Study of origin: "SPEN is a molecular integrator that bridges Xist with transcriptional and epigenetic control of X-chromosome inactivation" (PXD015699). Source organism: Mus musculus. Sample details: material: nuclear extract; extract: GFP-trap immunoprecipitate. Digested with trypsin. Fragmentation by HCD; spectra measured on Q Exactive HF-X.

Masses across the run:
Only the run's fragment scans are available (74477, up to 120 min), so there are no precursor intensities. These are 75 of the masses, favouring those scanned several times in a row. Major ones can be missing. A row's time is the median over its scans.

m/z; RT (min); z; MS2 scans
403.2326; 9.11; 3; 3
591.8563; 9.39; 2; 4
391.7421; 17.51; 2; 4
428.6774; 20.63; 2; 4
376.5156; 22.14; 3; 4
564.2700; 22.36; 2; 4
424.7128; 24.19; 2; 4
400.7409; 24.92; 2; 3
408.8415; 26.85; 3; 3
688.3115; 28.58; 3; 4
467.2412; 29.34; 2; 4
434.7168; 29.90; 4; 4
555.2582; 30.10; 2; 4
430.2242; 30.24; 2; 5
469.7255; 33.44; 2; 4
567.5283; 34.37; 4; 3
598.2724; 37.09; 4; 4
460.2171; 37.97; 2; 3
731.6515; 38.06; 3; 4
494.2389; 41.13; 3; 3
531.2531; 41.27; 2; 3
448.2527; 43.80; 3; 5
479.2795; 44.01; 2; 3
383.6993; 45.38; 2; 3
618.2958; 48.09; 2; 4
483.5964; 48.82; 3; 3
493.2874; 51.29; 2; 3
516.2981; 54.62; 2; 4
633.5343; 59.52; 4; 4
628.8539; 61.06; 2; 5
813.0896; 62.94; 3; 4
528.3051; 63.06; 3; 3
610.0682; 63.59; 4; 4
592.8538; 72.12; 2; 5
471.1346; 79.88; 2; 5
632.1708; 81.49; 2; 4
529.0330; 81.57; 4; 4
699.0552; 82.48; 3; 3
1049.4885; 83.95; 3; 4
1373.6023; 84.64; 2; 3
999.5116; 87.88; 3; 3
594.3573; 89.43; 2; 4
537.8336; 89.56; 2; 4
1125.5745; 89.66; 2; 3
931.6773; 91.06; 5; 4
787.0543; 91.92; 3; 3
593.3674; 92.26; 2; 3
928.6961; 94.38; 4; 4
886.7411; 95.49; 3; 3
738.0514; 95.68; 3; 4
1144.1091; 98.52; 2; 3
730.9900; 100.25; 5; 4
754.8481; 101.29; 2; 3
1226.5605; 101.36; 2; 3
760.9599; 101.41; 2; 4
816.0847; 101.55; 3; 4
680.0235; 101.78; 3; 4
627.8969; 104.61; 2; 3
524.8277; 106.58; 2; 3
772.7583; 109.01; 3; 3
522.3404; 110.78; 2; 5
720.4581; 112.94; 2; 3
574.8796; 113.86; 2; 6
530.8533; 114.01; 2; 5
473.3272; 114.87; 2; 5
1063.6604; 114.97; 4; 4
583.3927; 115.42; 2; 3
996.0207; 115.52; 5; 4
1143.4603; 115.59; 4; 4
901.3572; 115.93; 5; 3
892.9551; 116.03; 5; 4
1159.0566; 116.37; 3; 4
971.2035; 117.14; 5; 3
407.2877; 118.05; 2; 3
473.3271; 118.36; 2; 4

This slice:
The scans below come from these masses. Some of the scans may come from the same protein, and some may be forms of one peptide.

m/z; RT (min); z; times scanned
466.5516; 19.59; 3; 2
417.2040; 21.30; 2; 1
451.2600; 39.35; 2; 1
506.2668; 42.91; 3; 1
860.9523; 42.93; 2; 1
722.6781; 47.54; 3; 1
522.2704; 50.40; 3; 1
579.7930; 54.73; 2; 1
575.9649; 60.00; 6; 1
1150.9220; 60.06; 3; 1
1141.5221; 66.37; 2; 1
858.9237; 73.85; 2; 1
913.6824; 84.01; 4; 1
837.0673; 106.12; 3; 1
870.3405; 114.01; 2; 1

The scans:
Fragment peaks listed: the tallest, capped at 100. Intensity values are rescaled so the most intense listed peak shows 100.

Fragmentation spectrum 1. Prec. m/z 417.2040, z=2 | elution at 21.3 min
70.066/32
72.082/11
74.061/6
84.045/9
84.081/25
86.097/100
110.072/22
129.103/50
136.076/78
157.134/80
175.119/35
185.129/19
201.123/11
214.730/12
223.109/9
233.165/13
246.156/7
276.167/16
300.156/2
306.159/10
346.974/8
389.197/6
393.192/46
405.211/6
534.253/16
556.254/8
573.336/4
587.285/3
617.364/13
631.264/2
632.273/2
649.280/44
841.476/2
Best match: ALDEETR
Estimated probability: 0.99
Protein: Myosin-11 (Myh11, O08638)
Fragment annotation:
mz,ion
74.061,immonium T
84.045,immonium E-18
86.097,immonium L/I
157.134,a2
175.119,y1
185.129,b2
276.167,y2
300.156,b3
405.211,y3
534.253,y4
631.264,y5-18
649.280,y5

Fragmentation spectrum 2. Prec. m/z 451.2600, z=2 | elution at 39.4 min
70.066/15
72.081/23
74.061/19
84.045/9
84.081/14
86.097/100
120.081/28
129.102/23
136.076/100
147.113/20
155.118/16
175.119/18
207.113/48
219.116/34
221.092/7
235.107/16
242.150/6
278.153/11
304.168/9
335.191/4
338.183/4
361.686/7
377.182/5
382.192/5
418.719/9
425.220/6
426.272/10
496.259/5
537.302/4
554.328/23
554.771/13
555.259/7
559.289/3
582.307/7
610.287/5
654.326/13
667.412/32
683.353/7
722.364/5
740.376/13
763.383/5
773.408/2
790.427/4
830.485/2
Best match: AYLQQLR[+10.0083]
Estimated probability: 0.75
Protein: Actin-related protein 2/3 complex subunit 3 (Arpc3, Q9JM76), if the peptide is right
Fragment annotation:
mz,ion
84.045,immonium Q-17
86.097,immonium L/I
136.076,immonium Y
207.113,a2
235.107,b2
242.150,int(LQ)
426.272,y3
537.302,y4-17
554.328,y4
667.412,y5

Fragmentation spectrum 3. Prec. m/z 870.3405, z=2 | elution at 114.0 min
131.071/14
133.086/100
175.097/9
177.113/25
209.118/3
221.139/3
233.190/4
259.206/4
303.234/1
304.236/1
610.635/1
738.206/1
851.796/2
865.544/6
Best match: unidentified

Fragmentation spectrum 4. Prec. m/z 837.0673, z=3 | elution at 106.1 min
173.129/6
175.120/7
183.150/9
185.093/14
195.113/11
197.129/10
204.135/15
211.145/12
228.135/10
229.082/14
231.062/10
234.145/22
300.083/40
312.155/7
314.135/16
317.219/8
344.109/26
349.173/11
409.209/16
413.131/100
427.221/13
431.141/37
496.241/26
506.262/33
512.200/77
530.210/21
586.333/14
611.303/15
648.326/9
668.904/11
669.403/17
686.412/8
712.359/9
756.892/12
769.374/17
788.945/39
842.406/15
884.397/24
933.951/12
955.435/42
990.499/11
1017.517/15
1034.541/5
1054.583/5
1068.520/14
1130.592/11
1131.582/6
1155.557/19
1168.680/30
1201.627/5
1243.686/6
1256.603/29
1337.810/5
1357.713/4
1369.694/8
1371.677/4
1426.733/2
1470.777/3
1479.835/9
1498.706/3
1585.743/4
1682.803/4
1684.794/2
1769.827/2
Best match: [+42.0106]-ADDSVLPSPSEITSLADSSVFDSK
Estimated probability: 0.99
Protein: Protein ECT2 (Ect2, Q07139)
Fragment annotation:
mz,ion
183.150,int(LP-28)
185.093,int(PS)
211.145,int(LP)
229.082,b2
231.062,int(DD)
234.145,y2
314.135,int(PSE)
344.109,b3
349.173,y3
413.131,b4-18
427.221,int(PSEI)
431.141,b4
496.241,y4
512.200,b5-18
530.210,b5
611.303,int(PSPSEI)
769.374,y7
884.397,y8
933.951,y18(2+)
955.435,y9
990.499,y19(2+)
1068.520,y10
1155.557,y11
1256.603,y12
1369.694,y13
1585.743,y15
1682.803,y16
1769.827,y17

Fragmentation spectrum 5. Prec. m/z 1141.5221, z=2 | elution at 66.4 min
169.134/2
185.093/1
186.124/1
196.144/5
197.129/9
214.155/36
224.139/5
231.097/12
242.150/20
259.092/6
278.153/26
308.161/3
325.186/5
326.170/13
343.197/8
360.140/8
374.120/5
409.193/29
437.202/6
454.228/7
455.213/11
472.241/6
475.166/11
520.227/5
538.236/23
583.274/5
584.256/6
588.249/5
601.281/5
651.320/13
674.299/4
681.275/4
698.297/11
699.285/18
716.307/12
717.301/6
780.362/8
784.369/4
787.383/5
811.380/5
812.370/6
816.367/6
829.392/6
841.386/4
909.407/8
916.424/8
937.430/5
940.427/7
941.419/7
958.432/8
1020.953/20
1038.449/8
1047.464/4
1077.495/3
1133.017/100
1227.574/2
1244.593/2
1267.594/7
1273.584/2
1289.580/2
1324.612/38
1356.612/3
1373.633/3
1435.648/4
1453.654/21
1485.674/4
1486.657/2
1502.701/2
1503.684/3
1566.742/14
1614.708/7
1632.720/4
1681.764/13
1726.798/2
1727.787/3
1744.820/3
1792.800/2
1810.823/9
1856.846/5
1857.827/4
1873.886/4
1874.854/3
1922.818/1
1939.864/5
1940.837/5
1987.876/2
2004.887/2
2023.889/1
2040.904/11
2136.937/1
Best match: QITEEDLEGKTEEEIEMMK
Estimated probability: 0.99
Protein: U4/U6.U5 small nuclear ribonucleoprotein 27 kDa protein (Snrnp27, Q8K194)
Fragment annotation:
mz,ion
186.124,int(GK)
214.155,a2
224.139,b2-18
231.097,int(TE)
242.150,b2
259.092,int(EE)
278.153,y2
325.186,b3-18
326.170,b3-17
343.197,b3
360.140,int(TEE)
374.120,int(EED)
409.193,y3
454.228,b4-18
455.213,b4-17
472.241,b4
475.166,int(TEED)
520.227,y4-18
538.236,y4
583.274,b5-18
584.256,b5-17
601.281,b5
651.320,y5
698.297,b6-18
699.285,b6-17
716.307,b6
780.362,y6
811.380,b7-18
812.370,b7-17
816.367,b14(2+)
829.392,b7
841.386,y14(2+)
909.407,y7
937.430,b16(2+)
940.427,b8-18
941.419,b8-17
958.432,b8
1020.953,y17(2+)
1038.449,y8
1077.495,y18(2+)
1133.017,parent-17(2+)
1227.574,b11-17
1244.593,b11
1267.594,y10
1324.612,y11
1356.612,b12-17
1373.633,b12
1435.648,y12-18
1453.654,y12
1485.674,b13-17
1502.701,b13
1566.742,y13
1614.708,b14-17
1681.764,y14
1726.798,b15-18
1727.787,b15-17
1744.820,b15
1792.800,y15-18
1810.823,y15
1856.846,b16-17
1922.818,y16-17
1939.864,y16
1987.876,b17-17
2004.887,b17
2023.889,y17-17
2040.904,y17
2136.937,y18-17

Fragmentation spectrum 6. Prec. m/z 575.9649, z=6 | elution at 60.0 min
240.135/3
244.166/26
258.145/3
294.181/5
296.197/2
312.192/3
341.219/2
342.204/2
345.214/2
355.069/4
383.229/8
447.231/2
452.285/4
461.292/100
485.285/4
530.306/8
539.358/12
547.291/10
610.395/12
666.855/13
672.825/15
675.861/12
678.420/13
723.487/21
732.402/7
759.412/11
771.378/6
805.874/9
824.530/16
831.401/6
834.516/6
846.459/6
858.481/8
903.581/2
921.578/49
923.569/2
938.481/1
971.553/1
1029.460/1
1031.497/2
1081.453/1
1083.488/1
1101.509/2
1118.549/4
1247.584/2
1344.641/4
Best match: KRPSAEHSLSIGSLLDISNTPESSIHYGETPK
Estimated probability: 0.90
Protein: Protein ECT2 (Ect2, Q07139)
Fragment annotation:
mz,ion
240.135,int(SIG-18)
244.166,y2
258.145,int(SIG)
342.204,int(LLD)
345.214,y3
447.231,b8(2+)
547.291,b10(2+)
666.855,b13-18(2+)
672.825,y12(2+)
675.861,b13(2+)
732.402,b14(2+)
831.401,y7
846.459,b16(2+)
1118.549,y10
1247.584,y11
1344.641,y12
Likely co-fragmented peptide: VMPTLAPVVPK/2 at m/z 576.35, with y5 539.358, y6 610.395, y8 824.530, y9 921.578

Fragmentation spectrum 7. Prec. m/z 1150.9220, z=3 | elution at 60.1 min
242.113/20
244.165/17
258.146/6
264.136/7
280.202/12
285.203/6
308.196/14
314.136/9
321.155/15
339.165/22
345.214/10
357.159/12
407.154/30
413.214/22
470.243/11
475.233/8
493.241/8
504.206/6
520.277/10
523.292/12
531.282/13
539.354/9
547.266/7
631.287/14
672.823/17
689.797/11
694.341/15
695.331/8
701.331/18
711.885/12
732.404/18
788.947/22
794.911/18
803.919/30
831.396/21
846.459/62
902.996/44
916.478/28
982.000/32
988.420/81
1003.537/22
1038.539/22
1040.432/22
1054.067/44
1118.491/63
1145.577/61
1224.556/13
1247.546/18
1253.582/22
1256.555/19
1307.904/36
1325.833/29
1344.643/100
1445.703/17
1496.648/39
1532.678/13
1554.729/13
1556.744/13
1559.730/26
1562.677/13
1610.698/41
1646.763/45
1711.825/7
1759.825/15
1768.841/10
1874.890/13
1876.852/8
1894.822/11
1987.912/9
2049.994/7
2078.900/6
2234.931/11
Same neutral mass as scan 6, at another charge and at about the same time. Recurring here: that scan's b14(2+), b16(2+), y2, y3, y7, y12 and y12(2+).
Best match: KRPSAEHSLSIGSLLDISNTPESSIHYGETPK
Estimated probability: 0.90
Protein: Protein ECT2 (Ect2, Q07139)
Fragment annotation:
mz,ion
244.165,y2
258.146,int(SIG)
285.203,b2
314.136,int(PES)
339.165,y6-17(2+)
345.214,y3
523.292,b5-17
531.282,y5
672.823,y12(2+)
694.341,y6
732.404,b14(2+)
788.947,b15(2+)
831.396,y7
846.459,b16(2+)
902.996,b17(2+)
1003.537,b19(2+)
1054.067,b20(2+)
1344.643,y12
1445.703,y13
1559.730,y14
1646.763,y15
1759.825,y16
1874.890,y17

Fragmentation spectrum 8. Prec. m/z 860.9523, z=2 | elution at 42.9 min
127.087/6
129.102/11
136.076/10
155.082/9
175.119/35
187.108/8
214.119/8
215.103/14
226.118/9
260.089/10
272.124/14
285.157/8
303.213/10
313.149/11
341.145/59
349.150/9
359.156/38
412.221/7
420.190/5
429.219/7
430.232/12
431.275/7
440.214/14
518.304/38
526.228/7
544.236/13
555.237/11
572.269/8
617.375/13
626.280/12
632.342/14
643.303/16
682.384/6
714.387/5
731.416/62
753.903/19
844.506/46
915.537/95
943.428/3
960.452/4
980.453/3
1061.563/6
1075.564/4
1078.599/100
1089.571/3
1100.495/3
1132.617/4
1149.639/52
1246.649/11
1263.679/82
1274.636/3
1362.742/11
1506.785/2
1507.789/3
Best match: VDGSVNAYAINVSQKR
Estimated probability: 0.99
Protein: U4/U6.U5 small nuclear ribonucleoprotein 27 kDa protein (Snrnp27, Q8K194)
Fragment annotation:
mz,ion
136.076,immonium Y
175.119,y1
187.108,a2
214.119,int(VN)
215.103,b2
260.089,int(DGS)
272.124,b3
285.157,int(VNA)
303.213,y2
341.145,b4-18
349.150,int(NAY)
359.156,b4
420.190,int(NAYA)
431.275,y3
440.214,b5-18
518.304,y4
555.237,b6-17
572.269,b6
617.375,y5
626.280,b7-17
632.342,y11(2+)
643.303,b7
714.387,y6-17
731.416,y6
753.903,y14(2+)
844.506,y7
915.537,y8
1061.563,y9-17
1078.599,y9
1132.617,y10-17
1149.639,y10
1246.649,y11-17
1263.679,y11
1362.742,y12
1506.785,y14
1507.789,y14 13C

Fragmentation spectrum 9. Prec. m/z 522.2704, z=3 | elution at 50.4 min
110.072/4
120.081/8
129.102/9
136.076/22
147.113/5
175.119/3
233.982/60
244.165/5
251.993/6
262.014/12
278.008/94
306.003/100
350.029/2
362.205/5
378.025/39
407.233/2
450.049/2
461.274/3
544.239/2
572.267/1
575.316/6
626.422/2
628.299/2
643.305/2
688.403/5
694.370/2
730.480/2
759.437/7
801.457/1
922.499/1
Against scan 8, the neutral mass is about 156.10 Da lighter. The peaks in common include that scan's b6 and b7. Moved by the same mass: that scan's y2 to 147.113 (y1 here), y4 to 362.205 (y3 here), y5 to 461.274 (y4 here), y6 to 575.316 (y5 here), y7 to 688.403 (y6 here).
Best match: VDGSVNAYAINVSQK
Estimated probability: 0.90
Protein: U4/U6.U5 small nuclear ribonucleoprotein 27 kDa protein (Snrnp27, Q8K194)
Fragment annotation:
mz,ion
129.102,y1-18
136.076,immonium Y
147.113,y1
362.205,y3
461.274,y4
572.267,b6
575.316,y5
643.305,b7
688.403,y6
759.437,y7
922.499,y8

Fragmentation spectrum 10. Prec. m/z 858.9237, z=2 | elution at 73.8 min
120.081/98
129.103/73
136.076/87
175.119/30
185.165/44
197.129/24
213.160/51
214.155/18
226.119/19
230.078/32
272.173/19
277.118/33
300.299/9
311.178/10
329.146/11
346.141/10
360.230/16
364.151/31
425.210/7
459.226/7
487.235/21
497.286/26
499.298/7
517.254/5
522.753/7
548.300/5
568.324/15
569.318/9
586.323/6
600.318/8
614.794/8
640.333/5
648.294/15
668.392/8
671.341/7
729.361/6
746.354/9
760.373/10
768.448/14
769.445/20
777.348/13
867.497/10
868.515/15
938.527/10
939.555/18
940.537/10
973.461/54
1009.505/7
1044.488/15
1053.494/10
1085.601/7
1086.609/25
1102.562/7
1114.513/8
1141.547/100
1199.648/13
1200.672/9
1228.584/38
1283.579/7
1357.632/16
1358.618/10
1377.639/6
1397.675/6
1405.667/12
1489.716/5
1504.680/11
Best match: LVFESPAPVEMMNPR
Estimated probability: 0.99
Protein: E3 ubiquitin-protein ligase TRAIP (Traip, Q8VIG6)
Fragment annotation:
mz,ion
120.081,immonium F
175.119,y1
185.165,a2
197.129,int(PV)
213.160,b2
272.173,y2
277.118,int(FE)
346.141,int(FES-18)
360.230,b3
364.151,int(FES)
487.235,y8(2+)
517.254,y4
522.753,y9(2+)
614.794,y11(2+)
648.294,y5
777.348,y6
973.461,y8
1044.488,y9
1141.547,y10
1228.584,y11
1357.632,y12
1504.680,y13

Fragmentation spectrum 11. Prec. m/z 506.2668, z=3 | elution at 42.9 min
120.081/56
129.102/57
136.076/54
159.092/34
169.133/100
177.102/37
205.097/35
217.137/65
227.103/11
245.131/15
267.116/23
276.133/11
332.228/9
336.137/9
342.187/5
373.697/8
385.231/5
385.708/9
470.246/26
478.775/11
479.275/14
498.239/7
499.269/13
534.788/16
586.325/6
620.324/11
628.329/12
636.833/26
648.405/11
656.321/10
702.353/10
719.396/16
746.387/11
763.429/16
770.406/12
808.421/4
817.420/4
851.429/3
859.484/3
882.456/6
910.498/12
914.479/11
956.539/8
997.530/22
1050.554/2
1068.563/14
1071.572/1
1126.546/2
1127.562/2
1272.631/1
Best match: LMGFASFDSTKGKK
Estimated probability: 0.99
Protein: U4/U6.U5 small nuclear ribonucleoprotein 27 kDa protein (Snrnp27, Q8K194)
Fragment annotation:
mz,ion
120.081,immonium F
129.102,y1-18
217.137,a2
245.131,b2
276.133,int(GFA)
332.228,y3
336.137,int(MGF)
499.269,y9(2+)
534.788,y10(2+)
636.833,y12(2+)
648.405,y6
702.353,y13(2+)
763.429,y7
910.498,y8
997.530,y9
1050.554,y10-18
1068.563,y10
Likely co-fragmented peptide: RGQAGWEGGYPEIVKENK/4 at m/z 505.26, with b3 342.187, b5 470.246, y7 859.484, y8 956.539

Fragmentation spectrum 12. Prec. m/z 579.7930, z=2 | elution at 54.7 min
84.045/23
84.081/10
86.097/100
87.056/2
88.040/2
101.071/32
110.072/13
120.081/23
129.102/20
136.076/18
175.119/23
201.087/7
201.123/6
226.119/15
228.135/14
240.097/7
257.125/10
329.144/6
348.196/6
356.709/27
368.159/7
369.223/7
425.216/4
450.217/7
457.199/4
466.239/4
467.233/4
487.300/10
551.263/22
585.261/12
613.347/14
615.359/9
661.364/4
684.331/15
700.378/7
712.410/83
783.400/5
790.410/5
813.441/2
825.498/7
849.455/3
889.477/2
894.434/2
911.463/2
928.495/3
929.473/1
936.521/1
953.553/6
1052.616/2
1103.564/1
Best match: ETDLSPFPPR
Estimated probability: 0.98
Protein: Protein ECT2 (Ect2, Q07139)
Fragment annotation:
mz,ion
84.045,immonium E-18
86.097,immonium L/I
88.040,immonium D
120.081,immonium F
175.119,y1
369.223,y3
613.347,y5
700.378,y6
911.463,y8-17
928.495,y8
Likely co-fragmented peptide: AEQQQVVQIPQQALR/3 at m/z 579.32, with b2 201.087, b3 329.144, y4 487.300, b5 585.261, y5 615.359, b6 684.331, y6 712.410, b7 783.400, y7 825.498, y8 953.553, y9 1052.616

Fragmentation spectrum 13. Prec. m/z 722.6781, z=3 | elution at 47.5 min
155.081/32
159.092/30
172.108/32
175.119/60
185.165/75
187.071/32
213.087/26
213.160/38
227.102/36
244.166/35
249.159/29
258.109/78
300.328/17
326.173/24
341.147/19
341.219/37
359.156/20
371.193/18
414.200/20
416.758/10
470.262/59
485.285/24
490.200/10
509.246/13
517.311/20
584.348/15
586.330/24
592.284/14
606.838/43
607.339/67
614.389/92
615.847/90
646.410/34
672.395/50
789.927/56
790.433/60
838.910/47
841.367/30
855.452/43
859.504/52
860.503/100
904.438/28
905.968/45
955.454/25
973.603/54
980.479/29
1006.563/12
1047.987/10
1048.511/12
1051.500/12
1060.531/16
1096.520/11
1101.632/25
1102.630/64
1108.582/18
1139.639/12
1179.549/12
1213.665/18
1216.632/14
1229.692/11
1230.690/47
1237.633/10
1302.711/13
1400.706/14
Best match: AGETMYLYEKANT[+79.9663]PELKK
Estimated probability: 0.95
Protein: Protein ECT2 (Ect2, Q07139)
Fragment annotation:
mz,ion
258.109,b3
341.147,b4-18
359.156,b4
490.200,b5
509.246,int(TMYL)
614.389,y5
789.927,y13-98(2+)
790.433,y13-98(2+) 13C
838.910,y13(2+)
855.452,y14-98(2+)
904.438,y14(2+)
905.968,y15-98(2+)
980.479,y8
1047.987,y17(2+)
1108.582,y9
1139.639,y10-98
1237.633,y10
1302.711,y11-98
1400.706,y11

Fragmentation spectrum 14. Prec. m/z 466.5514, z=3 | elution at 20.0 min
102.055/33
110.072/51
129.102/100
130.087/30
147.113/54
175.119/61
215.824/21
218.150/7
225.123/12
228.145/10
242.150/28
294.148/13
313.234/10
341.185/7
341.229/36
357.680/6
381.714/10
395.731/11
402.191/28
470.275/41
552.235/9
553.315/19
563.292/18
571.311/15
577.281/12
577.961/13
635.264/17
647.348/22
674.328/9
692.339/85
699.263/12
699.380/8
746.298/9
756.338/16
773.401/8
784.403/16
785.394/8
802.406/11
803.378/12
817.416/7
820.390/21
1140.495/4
Best match: RALETQM[+15.9949]EEM[+15.9949]K
Estimated probability: 0.99
Protein: Myosin-11 (Myh11, O08638)
Fragment annotation:
mz,ion
102.055,immonium E
129.102,y1-18
130.087,y1-17
147.113,y1
228.145,b2
294.148,y2
313.234,a3
341.185,b6-18(2+)
341.229,b3
470.275,b4
552.235,y4
553.315,b5-18
571.311,b5
699.263,y5
699.380,b6

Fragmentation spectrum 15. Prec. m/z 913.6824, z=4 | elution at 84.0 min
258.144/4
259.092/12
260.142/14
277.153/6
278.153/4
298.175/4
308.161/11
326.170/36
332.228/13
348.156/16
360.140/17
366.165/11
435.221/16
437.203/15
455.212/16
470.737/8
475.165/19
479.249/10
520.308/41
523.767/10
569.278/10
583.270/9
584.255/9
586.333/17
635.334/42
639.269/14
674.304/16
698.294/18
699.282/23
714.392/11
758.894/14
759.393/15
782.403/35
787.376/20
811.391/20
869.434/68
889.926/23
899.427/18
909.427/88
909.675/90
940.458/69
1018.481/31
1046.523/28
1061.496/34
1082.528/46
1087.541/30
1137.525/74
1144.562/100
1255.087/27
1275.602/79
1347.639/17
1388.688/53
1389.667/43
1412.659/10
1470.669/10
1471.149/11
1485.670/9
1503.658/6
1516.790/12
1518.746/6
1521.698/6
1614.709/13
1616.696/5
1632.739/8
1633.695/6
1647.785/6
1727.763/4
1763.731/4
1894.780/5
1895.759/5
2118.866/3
Best match: QITEEDLEGKTEEEIEMMKLMGFASFDSTKGK
Estimated probability: 0.90
Protein: U4/U6.U5 small nuclear ribonucleoprotein 27 kDa protein (Snrnp27, Q8K194)
Fragment annotation:
mz,ion
259.092,int(EE)
260.142,int(MK)
326.170,b3-17
332.228,y3
360.140,int(TEE)
435.221,y8(2+)
455.212,b4-17
470.737,y9(2+)
475.165,int(TEED)
520.308,y5
583.270,b5-18
584.255,b5-17
635.334,y6
698.294,b6-18
699.282,b6-17
758.894,y14(2+)
759.393,y14(2+) 13C
782.403,y7
869.434,y8
889.926,y16(2+)
909.427,parent-17(4+)
909.675,parent-17(4+) 13C
1087.541,y10
1137.525,y30(3+)
1144.562,y11
1255.087,y22(2+)
1275.602,y12
1347.639,y24(2+)
1388.688,y13
1485.670,b13-17
1516.790,y14
1614.709,b14-17

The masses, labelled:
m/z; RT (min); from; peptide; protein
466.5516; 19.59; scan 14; RALETQM[+15.9949]EEM[+15.9949]K; Myh11
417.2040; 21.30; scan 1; ALDEETR; Myh11
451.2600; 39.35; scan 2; AYLQQLR[+10.0083] (uncertain); Arpc3, if the peptide is right
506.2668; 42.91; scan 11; LMGFASFDSTKGKK; Snrnp27
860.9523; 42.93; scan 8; VDGSVNAYAINVSQKR; Snrnp27
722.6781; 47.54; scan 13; AGETMYLYEKANT[+79.9663]PELKK; Ect2
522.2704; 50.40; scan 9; VDGSVNAYAINVSQK; Snrnp27
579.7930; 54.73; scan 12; ETDLSPFPPR; Ect2
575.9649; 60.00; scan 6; KRPSAEHSLSIGSLLDISNTPESSIHYGETPK; Ect2
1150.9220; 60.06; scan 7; KRPSAEHSLSIGSLLDISNTPESSIHYGETPK; Ect2
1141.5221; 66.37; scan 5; QITEEDLEGKTEEEIEMMK; Snrnp27
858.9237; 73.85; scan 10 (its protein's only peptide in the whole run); LVFESPAPVEMMNPR; Traip (rests on one peptide)
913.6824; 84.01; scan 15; QITEEDLEGKTEEEIEMMKLMGFASFDSTKGK; Snrnp27
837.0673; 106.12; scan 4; [+42.0106]-ADDSVLPSPSEITSLADSSVFDSK; Ect2
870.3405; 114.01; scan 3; unknown; -

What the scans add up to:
- Scans 1 and 14: 2 peptides of Myosin-11 (Myh11, O08638). These scans cover residues 1182-1188 and 1535-1545 of its 1972 residues.
- Scans 4, 6, 7, 12 and 13: 4 peptides of Protein ECT2 (Ect2, Q07139). These scans cover residues 2-25, 347-364 and 393-434 of its 913 residues.
- Scans 5, 8, 9, 11 and 15: 5 peptides of U4/U6.U5 small nuclear ribonucleoprotein 27 kDa protein (Snrnp27, Q8K194). These scans cover residues 87-135 of its 155 residues.